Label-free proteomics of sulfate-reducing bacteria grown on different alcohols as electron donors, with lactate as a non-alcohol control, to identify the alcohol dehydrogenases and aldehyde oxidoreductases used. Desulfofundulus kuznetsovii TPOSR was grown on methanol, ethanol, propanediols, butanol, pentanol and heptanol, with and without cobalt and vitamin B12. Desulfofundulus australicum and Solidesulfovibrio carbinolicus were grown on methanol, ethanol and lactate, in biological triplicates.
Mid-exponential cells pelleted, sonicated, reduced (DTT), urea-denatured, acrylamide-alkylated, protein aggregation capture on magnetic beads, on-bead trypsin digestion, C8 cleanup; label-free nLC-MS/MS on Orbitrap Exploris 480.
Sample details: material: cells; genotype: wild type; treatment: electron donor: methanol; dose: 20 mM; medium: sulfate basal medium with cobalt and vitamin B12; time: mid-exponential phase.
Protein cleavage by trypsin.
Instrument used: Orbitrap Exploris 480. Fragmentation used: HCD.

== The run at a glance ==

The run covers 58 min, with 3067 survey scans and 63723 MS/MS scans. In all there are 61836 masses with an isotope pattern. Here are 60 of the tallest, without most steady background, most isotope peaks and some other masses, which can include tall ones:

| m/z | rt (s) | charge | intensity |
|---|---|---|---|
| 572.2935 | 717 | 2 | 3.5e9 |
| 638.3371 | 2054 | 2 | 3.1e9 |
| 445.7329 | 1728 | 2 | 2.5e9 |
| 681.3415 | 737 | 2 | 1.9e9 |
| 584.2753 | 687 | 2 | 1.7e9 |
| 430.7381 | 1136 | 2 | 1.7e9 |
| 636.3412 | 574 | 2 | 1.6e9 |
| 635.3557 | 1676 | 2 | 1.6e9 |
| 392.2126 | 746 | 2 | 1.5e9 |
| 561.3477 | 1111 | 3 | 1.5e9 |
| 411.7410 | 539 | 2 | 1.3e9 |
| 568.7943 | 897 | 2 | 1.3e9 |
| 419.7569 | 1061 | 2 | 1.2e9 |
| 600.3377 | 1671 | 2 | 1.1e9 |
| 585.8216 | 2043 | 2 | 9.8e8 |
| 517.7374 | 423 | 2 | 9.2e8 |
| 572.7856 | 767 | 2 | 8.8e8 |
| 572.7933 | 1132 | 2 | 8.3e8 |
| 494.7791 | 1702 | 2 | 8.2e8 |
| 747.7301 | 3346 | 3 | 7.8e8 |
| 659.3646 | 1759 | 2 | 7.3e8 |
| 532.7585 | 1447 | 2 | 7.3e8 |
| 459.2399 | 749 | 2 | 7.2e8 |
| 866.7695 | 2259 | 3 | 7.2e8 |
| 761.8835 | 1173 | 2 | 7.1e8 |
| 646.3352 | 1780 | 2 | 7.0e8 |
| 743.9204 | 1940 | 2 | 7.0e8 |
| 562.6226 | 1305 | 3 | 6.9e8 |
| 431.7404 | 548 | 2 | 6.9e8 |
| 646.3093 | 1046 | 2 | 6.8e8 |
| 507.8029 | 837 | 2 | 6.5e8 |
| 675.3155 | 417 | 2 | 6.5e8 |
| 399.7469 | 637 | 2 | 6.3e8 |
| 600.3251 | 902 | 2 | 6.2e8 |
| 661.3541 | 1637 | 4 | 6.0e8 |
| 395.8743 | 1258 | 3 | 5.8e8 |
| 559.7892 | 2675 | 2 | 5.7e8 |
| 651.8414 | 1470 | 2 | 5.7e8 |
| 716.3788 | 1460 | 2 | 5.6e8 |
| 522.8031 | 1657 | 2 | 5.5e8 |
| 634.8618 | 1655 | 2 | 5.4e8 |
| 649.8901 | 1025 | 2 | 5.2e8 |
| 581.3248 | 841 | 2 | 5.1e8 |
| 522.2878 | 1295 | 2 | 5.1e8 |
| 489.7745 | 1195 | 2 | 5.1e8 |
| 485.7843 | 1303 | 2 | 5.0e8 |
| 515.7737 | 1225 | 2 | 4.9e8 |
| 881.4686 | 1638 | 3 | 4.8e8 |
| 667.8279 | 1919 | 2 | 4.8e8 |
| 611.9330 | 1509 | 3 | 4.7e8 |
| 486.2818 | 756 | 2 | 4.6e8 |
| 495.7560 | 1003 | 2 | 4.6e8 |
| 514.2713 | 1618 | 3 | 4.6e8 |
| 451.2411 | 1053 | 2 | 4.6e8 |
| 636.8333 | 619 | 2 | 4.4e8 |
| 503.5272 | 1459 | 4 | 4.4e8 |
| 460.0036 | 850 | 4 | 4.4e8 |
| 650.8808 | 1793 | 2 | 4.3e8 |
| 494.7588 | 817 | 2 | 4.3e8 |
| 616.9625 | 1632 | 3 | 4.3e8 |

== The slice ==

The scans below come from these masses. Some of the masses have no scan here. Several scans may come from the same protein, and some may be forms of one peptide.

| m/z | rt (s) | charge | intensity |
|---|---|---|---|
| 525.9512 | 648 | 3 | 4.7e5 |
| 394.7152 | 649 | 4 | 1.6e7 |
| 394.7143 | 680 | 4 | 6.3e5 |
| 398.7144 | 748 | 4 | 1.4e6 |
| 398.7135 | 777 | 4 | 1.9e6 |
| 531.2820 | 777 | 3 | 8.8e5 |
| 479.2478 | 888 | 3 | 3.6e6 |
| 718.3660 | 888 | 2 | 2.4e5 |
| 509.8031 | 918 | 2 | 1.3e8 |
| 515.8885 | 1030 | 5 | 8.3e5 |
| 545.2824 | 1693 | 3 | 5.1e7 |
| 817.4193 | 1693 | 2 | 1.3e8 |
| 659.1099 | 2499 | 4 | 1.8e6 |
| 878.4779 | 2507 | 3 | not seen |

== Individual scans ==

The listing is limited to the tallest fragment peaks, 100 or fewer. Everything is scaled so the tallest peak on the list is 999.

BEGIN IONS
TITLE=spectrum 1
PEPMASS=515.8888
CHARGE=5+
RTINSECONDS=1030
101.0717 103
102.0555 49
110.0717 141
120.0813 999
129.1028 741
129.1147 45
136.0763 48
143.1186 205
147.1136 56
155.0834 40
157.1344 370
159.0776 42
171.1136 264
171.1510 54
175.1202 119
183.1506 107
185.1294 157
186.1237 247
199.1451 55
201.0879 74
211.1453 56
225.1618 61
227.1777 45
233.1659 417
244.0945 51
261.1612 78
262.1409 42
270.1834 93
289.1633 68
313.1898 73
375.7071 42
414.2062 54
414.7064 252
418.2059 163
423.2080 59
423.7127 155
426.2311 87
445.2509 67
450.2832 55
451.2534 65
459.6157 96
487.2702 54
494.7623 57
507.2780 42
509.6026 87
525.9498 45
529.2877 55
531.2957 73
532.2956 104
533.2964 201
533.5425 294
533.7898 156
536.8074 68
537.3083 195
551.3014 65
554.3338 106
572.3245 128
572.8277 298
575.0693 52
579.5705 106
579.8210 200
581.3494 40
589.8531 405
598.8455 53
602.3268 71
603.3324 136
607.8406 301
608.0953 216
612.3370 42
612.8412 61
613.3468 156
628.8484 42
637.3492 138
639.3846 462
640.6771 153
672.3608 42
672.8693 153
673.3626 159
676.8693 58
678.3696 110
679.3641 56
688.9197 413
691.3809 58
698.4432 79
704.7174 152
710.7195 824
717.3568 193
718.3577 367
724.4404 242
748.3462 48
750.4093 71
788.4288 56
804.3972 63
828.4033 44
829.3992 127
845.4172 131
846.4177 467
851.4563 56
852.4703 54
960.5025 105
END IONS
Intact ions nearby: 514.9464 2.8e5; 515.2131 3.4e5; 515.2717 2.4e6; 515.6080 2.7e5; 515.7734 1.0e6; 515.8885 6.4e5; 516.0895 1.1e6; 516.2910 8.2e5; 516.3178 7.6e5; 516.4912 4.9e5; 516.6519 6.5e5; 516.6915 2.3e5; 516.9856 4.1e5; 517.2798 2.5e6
Rank 1: FLGKPLSEKSHHLLHTHYFKR [0.99]
Protein: NADH:ubiquinone oxidoreductase (C3Y92_00840, A0A4V0YQC9, Solidesulfovibrio carbinolicus)
Fragment matches:
* 120.0813 = immonium F
* 710.7195 = y17+++
* 639.3846 = b6-NH3
* 233.1659 = a2
* 607.8406 = y9++
* 613.3468 = y4
* 640.6771 = y15+++
* 110.0717 = immonium H
* 175.1202 = y1
* 678.3696 = y16+++
* 960.5025 = y15++
* 426.2311 = y6++
* 261.1612 = b2
* 750.4093 = y5
* 451.2534 = y10+++
* 551.3014 = y8++
* 612.8412 = b11++
* 494.7623 = y7++
* 851.4563 = y6
* 788.4288 = y12++
* 450.2832 = y3
* 852.4703 = y13++
* 598.8455 = y9-H2O++
* 102.0555 = immonium E
* 136.0763 = immonium Y
* 525.9498 = y12+++
* 129.1147 = immonium R
* 672.3608 = b12-H2O++
* 375.7071 = y5++
Probable co-eluting peptide: AIQDAIENR, 2+, precursor 515.27. Ions: b2 185.1294, y2 289.1633, b3 313.1898, y3 418.2059, y5 602.3268, b6 612.3370, y6 717.3568, y7 845.4172

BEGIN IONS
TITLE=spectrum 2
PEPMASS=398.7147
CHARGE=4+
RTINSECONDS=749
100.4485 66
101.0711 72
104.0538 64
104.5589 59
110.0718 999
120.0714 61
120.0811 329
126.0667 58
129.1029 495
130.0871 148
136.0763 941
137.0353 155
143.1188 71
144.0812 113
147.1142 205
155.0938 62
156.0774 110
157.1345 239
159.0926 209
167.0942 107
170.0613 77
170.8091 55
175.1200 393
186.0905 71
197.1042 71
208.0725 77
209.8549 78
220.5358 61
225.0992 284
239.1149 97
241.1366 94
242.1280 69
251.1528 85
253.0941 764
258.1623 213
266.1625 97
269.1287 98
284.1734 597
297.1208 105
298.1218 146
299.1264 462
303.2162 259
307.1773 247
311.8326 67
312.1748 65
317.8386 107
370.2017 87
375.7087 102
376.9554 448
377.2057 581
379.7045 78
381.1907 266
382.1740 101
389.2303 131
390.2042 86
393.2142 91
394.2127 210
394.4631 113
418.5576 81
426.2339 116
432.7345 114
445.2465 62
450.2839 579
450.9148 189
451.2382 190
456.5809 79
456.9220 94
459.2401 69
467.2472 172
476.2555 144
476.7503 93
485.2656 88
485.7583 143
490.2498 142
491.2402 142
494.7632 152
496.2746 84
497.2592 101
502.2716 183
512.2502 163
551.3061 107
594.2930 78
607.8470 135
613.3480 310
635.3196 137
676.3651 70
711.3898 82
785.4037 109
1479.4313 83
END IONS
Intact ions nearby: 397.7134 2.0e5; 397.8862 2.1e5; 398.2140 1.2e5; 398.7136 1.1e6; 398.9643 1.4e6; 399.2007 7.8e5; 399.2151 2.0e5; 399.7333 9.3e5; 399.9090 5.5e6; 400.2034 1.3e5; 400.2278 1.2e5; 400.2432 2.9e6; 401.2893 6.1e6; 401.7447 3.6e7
Rank 1: no peptide assigned

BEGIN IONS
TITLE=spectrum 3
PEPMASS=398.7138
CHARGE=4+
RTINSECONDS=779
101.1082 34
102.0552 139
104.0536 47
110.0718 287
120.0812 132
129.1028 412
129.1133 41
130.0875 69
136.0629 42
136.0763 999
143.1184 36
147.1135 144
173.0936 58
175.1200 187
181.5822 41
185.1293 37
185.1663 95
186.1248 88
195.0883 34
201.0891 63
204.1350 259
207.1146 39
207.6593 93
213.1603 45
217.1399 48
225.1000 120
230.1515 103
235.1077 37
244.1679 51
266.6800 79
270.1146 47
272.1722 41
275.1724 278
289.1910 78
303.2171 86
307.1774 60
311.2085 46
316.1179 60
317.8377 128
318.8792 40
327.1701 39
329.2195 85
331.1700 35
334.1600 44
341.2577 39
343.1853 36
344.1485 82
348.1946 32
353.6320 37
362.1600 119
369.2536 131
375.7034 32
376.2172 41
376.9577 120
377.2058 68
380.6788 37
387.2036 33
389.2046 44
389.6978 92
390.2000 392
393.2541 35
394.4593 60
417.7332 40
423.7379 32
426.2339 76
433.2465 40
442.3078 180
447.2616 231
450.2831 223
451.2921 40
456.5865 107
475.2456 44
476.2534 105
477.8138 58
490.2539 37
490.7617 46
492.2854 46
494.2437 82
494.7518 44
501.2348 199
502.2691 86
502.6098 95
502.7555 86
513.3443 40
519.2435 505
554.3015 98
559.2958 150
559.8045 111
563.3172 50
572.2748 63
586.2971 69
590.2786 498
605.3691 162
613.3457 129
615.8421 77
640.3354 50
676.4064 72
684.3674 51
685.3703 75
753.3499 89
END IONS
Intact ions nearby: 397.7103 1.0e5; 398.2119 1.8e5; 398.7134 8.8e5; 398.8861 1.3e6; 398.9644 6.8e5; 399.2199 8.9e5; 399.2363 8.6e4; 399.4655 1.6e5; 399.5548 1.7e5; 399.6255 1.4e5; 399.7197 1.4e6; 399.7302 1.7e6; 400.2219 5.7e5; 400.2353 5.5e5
Relative to scan 1, the neutral mass is about 983.58 Da lighter. The peaks in common include scan 1's y1, y3, y4, y5++ and y6++.
Rank 1: SHHLLH[Oxidation]THYFKR [0.70]
Protein: NADH:ubiquinone oxidoreductase (C3Y92_00840, A0A4V0YQC9, Solidesulfovibrio carbinolicus), if the peptide is right
Fragment matches:
* 136.0763 = immonium Y
* 110.0718 = immonium H
* 450.2831 = y3
* 175.1200 = y1
* 559.2958 = y8++
* 120.0812 = immonium F
* 613.3457 = y4
* 225.1000 = b2
* 376.9577 = y11++++
* 362.1600 = b3
* 456.5865 = y10+++
* 502.2691 = y11+++
* 303.2171 = y2
* 502.7555 = y7++
* 344.1485 = b3-H2O
* 494.2437 = y7-NH3++
* 615.8421 = y9++
* 426.2339 = y6++
* 377.2058 = y11++++ isotope
* 394.4593 = parent-NH3++++
* 307.1774 = y4++
* 684.3674 = y10++
* 475.2456 = b4
* 334.1600 = a3
* 129.1133 = immonium R
* 181.5822 = b3++
* 327.1701 = b8+++
* 490.2539 = b8++
* 101.1082 = immonium K
* 375.7034 = y5++

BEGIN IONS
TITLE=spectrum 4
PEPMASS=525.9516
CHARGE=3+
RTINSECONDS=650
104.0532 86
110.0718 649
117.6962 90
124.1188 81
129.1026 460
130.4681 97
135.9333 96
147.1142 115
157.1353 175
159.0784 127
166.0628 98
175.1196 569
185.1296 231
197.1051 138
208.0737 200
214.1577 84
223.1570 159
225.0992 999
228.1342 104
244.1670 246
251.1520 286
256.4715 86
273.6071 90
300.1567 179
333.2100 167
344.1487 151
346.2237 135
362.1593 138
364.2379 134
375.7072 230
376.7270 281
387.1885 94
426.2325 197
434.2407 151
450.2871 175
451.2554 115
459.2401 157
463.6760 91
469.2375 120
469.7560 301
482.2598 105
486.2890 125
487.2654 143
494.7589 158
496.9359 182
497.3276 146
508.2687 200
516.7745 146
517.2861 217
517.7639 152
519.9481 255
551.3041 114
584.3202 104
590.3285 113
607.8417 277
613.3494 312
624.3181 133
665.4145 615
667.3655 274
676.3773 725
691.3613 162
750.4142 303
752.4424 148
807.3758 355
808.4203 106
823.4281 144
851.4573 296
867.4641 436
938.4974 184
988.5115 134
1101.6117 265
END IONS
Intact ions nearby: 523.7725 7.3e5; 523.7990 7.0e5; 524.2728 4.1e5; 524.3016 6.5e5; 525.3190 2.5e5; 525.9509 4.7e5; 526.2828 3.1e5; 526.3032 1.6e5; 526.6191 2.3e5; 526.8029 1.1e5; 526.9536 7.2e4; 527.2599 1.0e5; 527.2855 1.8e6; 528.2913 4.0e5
Relative to scan 1, this peptide measures about 999.57 Da lighter. The peaks in common include that scan's y5, y5++, y6, y6++, y7++, y8++, y9++ and y10+++.
Rank 1: SHHLLHTHYFKR [0.99]
Protein: NADH:ubiquinone oxidoreductase (C3Y92_00840, A0A4V0YQC9, Solidesulfovibrio carbinolicus)
Fragment matches:
* 225.0992 = b2
* 676.3773 = y10++
* 110.0718 = immonium H
* 175.1196 = y1
* 613.3494 = y4
* 750.4142 = y5
* 851.4573 = y6
* 251.1520 = int HL
* 607.8417 = y9++
* 667.3655 = y10-H2O++
* 1101.6117 = y8
* 519.9481 = parent-H2O+++
* 375.7072 = y5++
* 426.2325 = y6++
* 450.2871 = y3
* 223.1570 = int HL-CO
* 494.7589 = y7++
* 344.1487 = b3-H2O
* 362.1593 = b3
* 197.1051 = a2
* 364.2379 = int HLL
* 988.5115 = y7
* 451.2554 = y10+++
* 551.3041 = y8++
* 808.4203 = b7-H2O
* 482.2598 = b8++

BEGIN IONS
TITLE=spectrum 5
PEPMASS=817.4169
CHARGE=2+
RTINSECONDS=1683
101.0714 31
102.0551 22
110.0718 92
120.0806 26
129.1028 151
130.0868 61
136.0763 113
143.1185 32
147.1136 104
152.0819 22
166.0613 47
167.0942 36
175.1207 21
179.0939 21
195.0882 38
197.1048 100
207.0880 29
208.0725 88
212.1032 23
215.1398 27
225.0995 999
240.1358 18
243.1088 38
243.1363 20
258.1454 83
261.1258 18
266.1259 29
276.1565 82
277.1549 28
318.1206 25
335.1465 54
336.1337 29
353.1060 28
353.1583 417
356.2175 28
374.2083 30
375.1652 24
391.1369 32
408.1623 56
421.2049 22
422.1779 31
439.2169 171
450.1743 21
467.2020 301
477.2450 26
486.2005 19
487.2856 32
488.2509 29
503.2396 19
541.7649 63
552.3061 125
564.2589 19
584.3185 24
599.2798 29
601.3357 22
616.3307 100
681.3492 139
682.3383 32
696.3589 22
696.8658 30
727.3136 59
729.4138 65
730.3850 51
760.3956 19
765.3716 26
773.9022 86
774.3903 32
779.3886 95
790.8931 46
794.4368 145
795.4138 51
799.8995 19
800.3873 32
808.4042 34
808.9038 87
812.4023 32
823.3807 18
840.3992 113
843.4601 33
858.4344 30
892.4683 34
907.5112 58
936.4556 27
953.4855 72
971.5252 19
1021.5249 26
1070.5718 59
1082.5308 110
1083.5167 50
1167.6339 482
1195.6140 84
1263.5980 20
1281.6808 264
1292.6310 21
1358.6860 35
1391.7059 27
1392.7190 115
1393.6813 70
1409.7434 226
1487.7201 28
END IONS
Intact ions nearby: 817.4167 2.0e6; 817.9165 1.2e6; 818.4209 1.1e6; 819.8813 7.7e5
Rank 1: SHQNPYIIELYEK [0.99]
Protein: NADH:ubiquinone oxidoreductase (C3Y92_00840, A0A4V0YQC9, Solidesulfovibrio carbinolicus)
Fragment matches:
* 225.0995 = b2
* 1167.6339 = y9
* 353.1583 = b3
* 467.2020 = b4
* 1281.6808 = y10
* 1409.7434 = y11
* 439.2169 = y3
* 129.1028 = y1-H2O
* 794.4368 = y6
* 681.3492 = y5
* 552.3061 = y4
* 1392.7190 = y11-NH3
* 840.3992 = b7
* 136.0763 = immonium Y
* 1082.5308 = b9
* 147.1136 = y1
* 197.1048 = a2
* 110.0718 = immonium H
* 808.9038 = parent-NH3++
* 773.9022 = y12++
* 1195.6140 = b10
* 258.1454 = y2-H2O
* 276.1565 = y2
* 953.4855 = b8
* 541.7649 = b9++
* 130.0868 = y1-NH3
* 1070.5718 = y8
* 727.3136 = b6
* 907.5112 = y7
* 335.1465 = b3-H2O
* 243.1088 = int QN
* 1358.6860 = b11
* 808.4042 = parent-H2O++
* 101.0714 = immonium Q
* 696.8658 = y11-NH3++
* 374.2083 = int PYI
* 207.0880 = b2-H2O
* 488.2509 = int NPYI
* 336.1337 = b3-NH3
* 266.1259 = int HQ
* 277.1549 = int YI
* 356.2175 = int IIE
* 1487.7201 = b12
* 215.1398 = int IE-CO
* 1391.7059 = y11-H2O
* 936.4556 = b8-NH3
* 477.2450 = b8++
* 375.1652 = int NPY
* 584.3185 = y9++
* 212.1032 = int NP
* 421.2049 = y3-H2O
* 696.3589 = y11-H2O++
* 102.0551 = immonium E
* 450.1743 = b4-NH3
* 243.1363 = int IE
* 564.2589 = b5
* 823.3807 = b7-NH3
* 261.1258 = int PY

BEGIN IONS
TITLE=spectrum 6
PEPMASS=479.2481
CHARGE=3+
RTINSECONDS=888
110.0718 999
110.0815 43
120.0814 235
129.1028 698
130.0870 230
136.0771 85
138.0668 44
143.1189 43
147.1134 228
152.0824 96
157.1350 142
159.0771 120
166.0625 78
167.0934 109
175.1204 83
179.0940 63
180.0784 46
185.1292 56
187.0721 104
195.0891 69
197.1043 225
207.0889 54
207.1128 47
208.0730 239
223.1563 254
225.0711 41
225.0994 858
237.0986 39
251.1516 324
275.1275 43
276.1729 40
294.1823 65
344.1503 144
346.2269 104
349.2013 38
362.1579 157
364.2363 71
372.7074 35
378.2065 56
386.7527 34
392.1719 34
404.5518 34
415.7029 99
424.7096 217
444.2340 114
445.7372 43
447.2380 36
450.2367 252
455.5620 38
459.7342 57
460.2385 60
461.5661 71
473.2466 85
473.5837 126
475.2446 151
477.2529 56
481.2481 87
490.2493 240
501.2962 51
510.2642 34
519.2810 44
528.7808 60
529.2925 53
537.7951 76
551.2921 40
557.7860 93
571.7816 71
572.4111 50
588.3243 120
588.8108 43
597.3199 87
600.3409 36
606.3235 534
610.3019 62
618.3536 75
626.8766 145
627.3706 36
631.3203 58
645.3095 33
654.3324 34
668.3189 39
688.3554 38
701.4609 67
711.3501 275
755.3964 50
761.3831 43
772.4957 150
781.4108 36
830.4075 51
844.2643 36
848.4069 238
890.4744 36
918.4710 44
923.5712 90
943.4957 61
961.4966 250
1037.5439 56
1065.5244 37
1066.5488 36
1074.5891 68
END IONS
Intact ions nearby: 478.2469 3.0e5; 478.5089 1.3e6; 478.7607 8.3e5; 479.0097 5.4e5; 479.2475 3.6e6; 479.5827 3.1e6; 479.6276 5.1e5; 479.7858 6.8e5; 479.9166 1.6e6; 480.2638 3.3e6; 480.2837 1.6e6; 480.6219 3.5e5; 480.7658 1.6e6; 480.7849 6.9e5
Against scan 4, the neutral mass is about 140.11 Da lighter. The peaks in common include scan 4's b2 and b3. Shifted by that mass, divided by the ion's charge: that scan's y5 to 610.3019 (y4 here), y6 to 711.3501 (y5 here), y7 to 848.4069 (y6 here), y7++ to 424.7096 (y6++ here), y8 to 961.4966 (y7 here).
Rank 1: SHHLLHTH[Oxidation]YFK [0.85]
Protein: NADH:ubiquinone oxidoreductase (C3Y92_00840, A0A4V0YQC9, Solidesulfovibrio carbinolicus)
Fragment matches:
* 110.0718 = immonium H
* 225.0994 = b2
* 129.1028 = y1-H2O
* 606.3235 = y9++
* 251.1516 = int HL
* 711.3501 = y5
* 223.1563 = int HL-CO
* 450.2367 = y10+++
* 961.4966 = y7
* 490.2493 = b8++
* 848.4069 = y6
* 120.0814 = immonium F
* 130.0870 = y1-NH3
* 147.1134 = y1
* 197.1043 = a2
* 424.7096 = y6++
* 362.1579 = b3
* 475.2446 = b4
* 344.1503 = b3-H2O
* 473.5837 = parent-H2O+++ isotope
* 588.3243 = b5
* 415.7029 = y6-H2O++
* 481.2481 = y7++
* 597.3199 = y9-H2O++
* 473.2466 = parent-H2O+++
* 136.0771 = immonium Y
* 537.7951 = y8++
* 364.2363 = int HLL
* 571.7816 = b9++
* 1074.5891 = y8
* 294.1823 = y2
* 610.3019 = y4
* 943.4957 = y7-H2O
* 528.7808 = y8-H2O++
* 207.0889 = b2-H2O
* 830.4075 = y6-H2O
* 501.2962 = int HHLL
* 275.1275 = int HH
* 276.1729 = y2-H2O
* 392.1719 = int HTH[Oxidation]
* 404.5518 = y9+++
* 645.3095 = b10++

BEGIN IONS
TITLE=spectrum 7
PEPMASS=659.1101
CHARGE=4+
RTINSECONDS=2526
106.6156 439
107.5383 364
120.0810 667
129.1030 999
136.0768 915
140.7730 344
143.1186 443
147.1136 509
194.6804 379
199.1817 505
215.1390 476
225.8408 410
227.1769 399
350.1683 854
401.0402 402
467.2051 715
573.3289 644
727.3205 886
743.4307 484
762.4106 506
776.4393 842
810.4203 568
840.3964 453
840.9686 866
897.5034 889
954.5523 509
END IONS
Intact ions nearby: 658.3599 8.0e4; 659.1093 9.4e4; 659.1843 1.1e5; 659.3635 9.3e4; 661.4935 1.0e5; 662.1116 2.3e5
Relative to scan 5, the neutral mass is about 999.59 Da heavier. Shared peaks include scan 5's b4, b6, b7 and y1.
Rank 1: SHQNPYIIELYEKFLGKPLSEK [0.90]
Protein: NADH:ubiquinone oxidoreductase (C3Y92_00840, A0A4V0YQC9, Solidesulfovibrio carbinolicus)
Fragment matches:
* 129.1030 = y1-H2O
* 136.0768 = immonium Y
* 897.5034 = y15++
* 727.3205 = b6
* 840.9686 = y14++
* 776.4393 = y13++
* 467.2051 = b4
* 120.0810 = immonium F
* 573.3289 = y5
* 147.1136 = y1
* 199.1817 = int II-CO
* 840.3964 = b7
* 227.1769 = int II

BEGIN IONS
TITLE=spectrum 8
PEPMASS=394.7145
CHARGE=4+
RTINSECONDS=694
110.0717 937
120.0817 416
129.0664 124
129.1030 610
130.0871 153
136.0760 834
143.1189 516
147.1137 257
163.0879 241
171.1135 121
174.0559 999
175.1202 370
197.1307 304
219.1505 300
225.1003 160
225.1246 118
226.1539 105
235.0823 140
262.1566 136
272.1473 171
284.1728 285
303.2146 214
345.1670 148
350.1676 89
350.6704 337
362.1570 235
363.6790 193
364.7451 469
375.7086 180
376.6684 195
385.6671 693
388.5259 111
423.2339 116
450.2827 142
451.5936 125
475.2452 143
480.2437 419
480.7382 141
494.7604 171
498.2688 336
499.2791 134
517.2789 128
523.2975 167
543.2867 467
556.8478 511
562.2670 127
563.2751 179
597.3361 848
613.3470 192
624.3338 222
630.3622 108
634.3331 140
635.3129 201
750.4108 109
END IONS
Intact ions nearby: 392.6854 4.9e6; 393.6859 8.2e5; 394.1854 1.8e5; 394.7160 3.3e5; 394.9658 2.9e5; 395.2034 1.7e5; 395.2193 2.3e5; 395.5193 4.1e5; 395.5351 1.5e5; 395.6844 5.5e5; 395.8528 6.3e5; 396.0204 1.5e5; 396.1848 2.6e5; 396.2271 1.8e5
Same neutral mass as scan 4, at another charge. Recurring here: scan 4's b2, b3, y1, y3, y4, y5, y5++ and y7++.
Rank 1: SHHLLHTHYFKR [0.99]
Protein: NADH:ubiquinone oxidoreductase (C3Y92_00840, A0A4V0YQC9, Solidesulfovibrio carbinolicus)
Fragment matches:
* 110.0717 = immonium H
* 136.0760 = immonium Y
* 120.0817 = immonium F
* 175.1202 = y1
* 362.1570 = b3
* 303.2146 = y2
* 613.3470 = y4
* 375.7086 = y5++
* 494.7604 = y7++
* 225.1003 = b2
* 475.2452 = b4
* 450.2827 = y3
* 750.4108 = y5

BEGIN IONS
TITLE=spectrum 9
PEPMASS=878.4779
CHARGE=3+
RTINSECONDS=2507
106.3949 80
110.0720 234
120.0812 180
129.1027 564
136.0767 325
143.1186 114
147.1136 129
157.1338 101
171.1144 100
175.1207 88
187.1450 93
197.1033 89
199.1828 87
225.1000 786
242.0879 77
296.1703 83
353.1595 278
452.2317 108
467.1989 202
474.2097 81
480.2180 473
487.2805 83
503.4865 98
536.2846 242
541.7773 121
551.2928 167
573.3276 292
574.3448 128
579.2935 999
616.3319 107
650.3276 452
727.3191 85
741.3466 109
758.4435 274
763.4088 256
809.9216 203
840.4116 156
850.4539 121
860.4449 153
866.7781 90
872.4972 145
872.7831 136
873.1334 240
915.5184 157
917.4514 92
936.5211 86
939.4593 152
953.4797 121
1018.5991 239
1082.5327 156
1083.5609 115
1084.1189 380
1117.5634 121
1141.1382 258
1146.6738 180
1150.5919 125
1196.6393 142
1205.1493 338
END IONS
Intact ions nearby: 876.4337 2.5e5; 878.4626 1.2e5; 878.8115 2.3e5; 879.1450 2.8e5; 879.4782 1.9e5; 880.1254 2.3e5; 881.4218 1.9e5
The same neutral mass as scan 7, at another charge and at about the same time. Recurring here: that scan's b4, b6, b7, y1 and y5.
Rank 1: SHQNPYIIELYEKFLGKPLSEK [0.99]
Protein: NADH:ubiquinone oxidoreductase (C3Y92_00840, A0A4V0YQC9, Solidesulfovibrio carbinolicus)
Fragment matches:
* 225.1000 = b2
* 129.1027 = y1-H2O
* 1084.1189 = y18++
* 1205.1493 = y20++
* 136.0767 = immonium Y
* 573.3276 = y5
* 353.1595 = b3
* 758.4435 = y7
* 1141.1382 = y19++
* 1018.5991 = y9
* 110.0720 = immonium H
* 467.1989 = b4
* 120.0812 = immonium F
* 1146.6738 = y10
* 1082.5327 = b9
* 840.4116 = b7
* 1196.6393 = y20-NH3++
* 147.1136 = y1
* 953.4797 = b8
* 541.7773 = b9++
* 143.1186 = int LG-CO
* 171.1144 = int LG
* 197.1033 = a2
* 727.3191 = b6

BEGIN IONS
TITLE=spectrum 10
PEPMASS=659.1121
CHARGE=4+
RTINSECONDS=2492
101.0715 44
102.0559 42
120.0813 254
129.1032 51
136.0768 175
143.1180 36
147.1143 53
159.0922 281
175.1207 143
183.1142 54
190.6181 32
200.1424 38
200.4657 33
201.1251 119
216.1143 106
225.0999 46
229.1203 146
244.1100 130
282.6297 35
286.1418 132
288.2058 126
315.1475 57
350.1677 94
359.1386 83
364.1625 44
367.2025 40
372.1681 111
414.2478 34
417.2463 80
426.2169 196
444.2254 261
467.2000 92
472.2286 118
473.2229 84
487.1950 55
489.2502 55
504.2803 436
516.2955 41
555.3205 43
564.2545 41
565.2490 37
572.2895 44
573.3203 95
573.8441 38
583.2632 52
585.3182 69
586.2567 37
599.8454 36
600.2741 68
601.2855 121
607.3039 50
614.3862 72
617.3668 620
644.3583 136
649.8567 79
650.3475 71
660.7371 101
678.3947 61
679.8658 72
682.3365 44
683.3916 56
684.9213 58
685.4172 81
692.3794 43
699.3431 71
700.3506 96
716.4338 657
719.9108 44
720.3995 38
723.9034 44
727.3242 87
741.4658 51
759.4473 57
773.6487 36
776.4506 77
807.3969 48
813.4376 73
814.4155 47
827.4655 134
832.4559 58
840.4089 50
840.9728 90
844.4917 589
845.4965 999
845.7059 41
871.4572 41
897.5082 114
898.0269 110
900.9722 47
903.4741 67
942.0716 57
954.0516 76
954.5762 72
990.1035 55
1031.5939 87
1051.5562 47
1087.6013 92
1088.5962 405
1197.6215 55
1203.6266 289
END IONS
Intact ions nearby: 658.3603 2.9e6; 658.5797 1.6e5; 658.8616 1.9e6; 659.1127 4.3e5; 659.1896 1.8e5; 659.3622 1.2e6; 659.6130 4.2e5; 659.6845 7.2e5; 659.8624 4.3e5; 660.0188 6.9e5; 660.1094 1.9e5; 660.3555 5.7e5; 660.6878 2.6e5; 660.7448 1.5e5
Same neutral mass as scan 9, in a different charge state and at about the same time. The peaks in common include that scan's b2, b4, b6, b7, y1 and y5.
Rank 1: SHQNPYIIELYEKFLGKPLSEK [0.90]
Protein: NADH:ubiquinone oxidoreductase (C3Y92_00840, A0A4V0YQC9, Solidesulfovibrio carbinolicus)
Fragment matches:
* 120.0813 = immonium F
* 136.0768 = immonium Y
* 897.5082 = y15++
* 573.3203 = y5
* 467.2000 = b4
* 840.9728 = y14++
* 727.3242 = b6
* 776.4506 = y13++
* 954.0516 = y16++
* 832.4559 = y14-NH3++
* 147.1143 = y1
* 129.1032 = y1-H2O
* 840.4089 = b7
* 225.0999 = b2
* 101.0715 = immonium Q
* 719.9108 = y12++
* 364.1625 = b6++
* 555.3205 = y5-H2O
* 102.0559 = immonium E
* 564.2545 = b5
* 573.8441 = y10++
* 282.6297 = b5++
Probable co-eluting peptide: LDGWQVLSEIR, 2+, precursor 658.36. Ions: y1 175.1207, b2 229.1203, b3 286.1418, y2 288.2058, y3 417.2463, y4 504.2803, y5 617.3668, y6 716.4338, y7 844.4917

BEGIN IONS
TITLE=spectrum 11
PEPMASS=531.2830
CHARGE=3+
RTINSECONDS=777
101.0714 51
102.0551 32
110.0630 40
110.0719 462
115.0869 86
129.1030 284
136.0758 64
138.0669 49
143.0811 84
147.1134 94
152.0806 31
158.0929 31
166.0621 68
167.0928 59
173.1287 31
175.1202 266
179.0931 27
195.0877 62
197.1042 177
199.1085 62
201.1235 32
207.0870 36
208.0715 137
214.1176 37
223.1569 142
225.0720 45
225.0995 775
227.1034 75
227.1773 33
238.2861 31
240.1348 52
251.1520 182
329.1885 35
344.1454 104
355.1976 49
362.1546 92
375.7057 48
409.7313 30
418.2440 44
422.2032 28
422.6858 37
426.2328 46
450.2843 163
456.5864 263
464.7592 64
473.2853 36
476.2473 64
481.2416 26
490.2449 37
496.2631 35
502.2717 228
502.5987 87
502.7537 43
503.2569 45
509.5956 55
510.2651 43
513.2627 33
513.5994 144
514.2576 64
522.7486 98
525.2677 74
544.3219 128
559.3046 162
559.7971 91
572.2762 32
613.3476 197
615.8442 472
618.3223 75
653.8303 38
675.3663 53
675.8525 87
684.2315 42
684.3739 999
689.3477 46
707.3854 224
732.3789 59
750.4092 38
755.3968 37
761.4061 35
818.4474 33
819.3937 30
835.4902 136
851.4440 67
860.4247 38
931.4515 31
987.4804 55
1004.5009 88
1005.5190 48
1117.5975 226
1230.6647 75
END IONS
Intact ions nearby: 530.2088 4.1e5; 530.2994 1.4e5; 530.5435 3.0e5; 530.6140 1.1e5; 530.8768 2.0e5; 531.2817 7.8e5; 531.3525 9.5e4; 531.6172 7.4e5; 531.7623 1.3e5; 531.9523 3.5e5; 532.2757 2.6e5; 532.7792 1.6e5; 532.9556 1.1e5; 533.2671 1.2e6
Relative to scan 4, the neutral mass is about 15.99 Da heavier. Shared peaks include scan 4's b3, y1, y3, y4, y5, y5++, y6 and y6++. Moved by the same mass, divided by the ion's charge: scan 4's b8++ to 490.2449, y7 to 1004.5009, y7++ to 502.7537, y8 to 1117.5975, y8++ to 559.3046.
Rank 1: SHHLLH[Oxidation]THYFKR [0.90]
Protein: NADH:ubiquinone oxidoreductase (C3Y92_00840, A0A4V0YQC9, Solidesulfovibrio carbinolicus)
Fragment matches:
* 684.3739 = y10++
* 225.0995 = b2
* 615.8442 = y9++
* 110.0719 = immonium H
* 175.1202 = y1
* 456.5864 = y10+++
* 502.2717 = y11+++
* 1117.5975 = y8
* 613.3476 = y4
* 251.1520 = int HL
* 197.1042 = a2
* 450.2843 = y3
* 559.3046 = y8++
* 223.1569 = int HL-CO
* 344.1454 = b3-H2O
* 362.1546 = b3
* 1004.5009 = y7
* 675.8525 = y10-NH3++
* 1230.6647 = y9
* 525.2677 = parent-H2O+++
* 851.4440 = y6
* 136.0758 = immonium Y
* 987.4804 = y7-NH3
* 675.3663 = y10-H2O++
* 375.7057 = y5++
* 426.2328 = y6++
* 503.2569 = y7++ isotope
* 502.7537 = y7++
* 750.4092 = y5
* 490.2449 = b8++
* 207.0870 = b2-H2O
* 227.1773 = int LL
* 158.0929 = y1-NH3
* 481.2416 = b8-H2O++

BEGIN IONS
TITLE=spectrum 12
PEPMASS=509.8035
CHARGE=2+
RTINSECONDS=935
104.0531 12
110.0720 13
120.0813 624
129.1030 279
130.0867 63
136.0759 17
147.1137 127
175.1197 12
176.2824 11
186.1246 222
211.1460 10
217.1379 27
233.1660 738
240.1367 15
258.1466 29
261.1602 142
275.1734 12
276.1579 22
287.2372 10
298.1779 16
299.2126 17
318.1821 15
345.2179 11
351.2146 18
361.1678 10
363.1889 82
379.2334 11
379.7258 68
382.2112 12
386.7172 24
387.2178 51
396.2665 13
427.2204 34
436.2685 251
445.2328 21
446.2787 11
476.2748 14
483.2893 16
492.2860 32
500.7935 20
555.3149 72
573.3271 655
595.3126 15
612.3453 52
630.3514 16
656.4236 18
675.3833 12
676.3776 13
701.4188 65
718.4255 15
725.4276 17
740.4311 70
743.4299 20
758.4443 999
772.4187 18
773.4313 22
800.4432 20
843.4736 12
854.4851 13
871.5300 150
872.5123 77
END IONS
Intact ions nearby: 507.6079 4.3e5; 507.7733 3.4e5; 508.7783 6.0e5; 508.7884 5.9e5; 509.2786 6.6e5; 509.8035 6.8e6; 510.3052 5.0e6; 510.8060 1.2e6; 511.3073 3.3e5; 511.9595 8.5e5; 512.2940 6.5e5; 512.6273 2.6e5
Relative to scan 9, the neutral mass is about 1614.82 Da lighter. The peaks in common include that scan's y1, y5 and y7.
Rank 1: FLGKPLSEK [0.99]
Protein: NADH:ubiquinone oxidoreductase (C3Y92_00840, A0A4V0YQC9, Solidesulfovibrio carbinolicus)
Fragment matches:
* 758.4443 = y7
* 233.1660 = a2
* 573.3271 = y5
* 120.0813 = immonium F
* 129.1030 = y1-H2O
* 436.2685 = y8++
* 186.1246 = int GK
* 871.5300 = y8
* 261.1602 = b2
* 147.1137 = y1
* 363.1889 = y3
* 555.3149 = y5-H2O
* 740.4311 = y7-H2O
* 379.7258 = y7++
* 701.4188 = y6
* 130.0867 = y1-NH3
* 427.2204 = int PLSE
* 258.1466 = y2-H2O
* 276.1579 = y2
* 500.7935 = parent-H2O++
* 351.2146 = y6++
* 298.1779 = int PLS
* 318.1821 = b3
* 476.2748 = y4
* 854.4851 = b8-H2O
* 446.2787 = b4
* 211.1460 = int PL

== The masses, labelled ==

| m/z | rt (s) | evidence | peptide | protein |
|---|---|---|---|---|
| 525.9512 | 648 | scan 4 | SHHLLHTHYFKR | NADH:ubiquinone oxidoreductase (A0A4V0YQC9) |
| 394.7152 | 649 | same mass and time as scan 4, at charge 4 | SHHLLHTHYFKR | NADH:ubiquinone oxidoreductase (A0A4V0YQC9) |
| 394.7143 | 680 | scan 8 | SHHLLHTHYFKR | NADH:ubiquinone oxidoreductase (A0A4V0YQC9) |
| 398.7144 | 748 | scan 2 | unlabelled | - |
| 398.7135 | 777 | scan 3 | SHHLLH[Oxidation]THYFKR (uncertain) | NADH:ubiquinone oxidoreductase (A0A4V0YQC9), if the peptide is right |
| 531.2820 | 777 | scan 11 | SHHLLH[Oxidation]THYFKR | NADH:ubiquinone oxidoreductase (A0A4V0YQC9) |
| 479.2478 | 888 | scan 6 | SHHLLHTH[Oxidation]YFK | NADH:ubiquinone oxidoreductase (A0A4V0YQC9) |
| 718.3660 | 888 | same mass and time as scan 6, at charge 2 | SHHLLHTH[Oxidation]YFK | NADH:ubiquinone oxidoreductase (A0A4V0YQC9) |
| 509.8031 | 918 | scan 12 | FLGKPLSEK | NADH:ubiquinone oxidoreductase (A0A4V0YQC9) |
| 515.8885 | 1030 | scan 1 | FLGKPLSEKSHHLLHTHYFKR | NADH:ubiquinone oxidoreductase (A0A4V0YQC9) |
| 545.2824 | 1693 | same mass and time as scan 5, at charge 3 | SHQNPYIIELYEK | NADH:ubiquinone oxidoreductase (A0A4V0YQC9) |
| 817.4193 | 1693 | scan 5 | SHQNPYIIELYEK | NADH:ubiquinone oxidoreductase (A0A4V0YQC9) |
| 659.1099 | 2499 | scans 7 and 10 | SHQNPYIIELYEKFLGKPLSEK | NADH:ubiquinone oxidoreductase (A0A4V0YQC9) |
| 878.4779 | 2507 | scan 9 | SHQNPYIIELYEKFLGKPLSEK | NADH:ubiquinone oxidoreductase (A0A4V0YQC9) |

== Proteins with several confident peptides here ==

- Scans 1, 4, 5, 6, 7, 8, 9, 10, 11 and 12: 6 peptides of NADH:ubiquinone oxidoreductase (C3Y92_00840, A0A4V0YQC9, Solidesulfovibrio carbinolicus). These scans cover residues 549-582 of its 585 residues. Scan 3 may belong here too.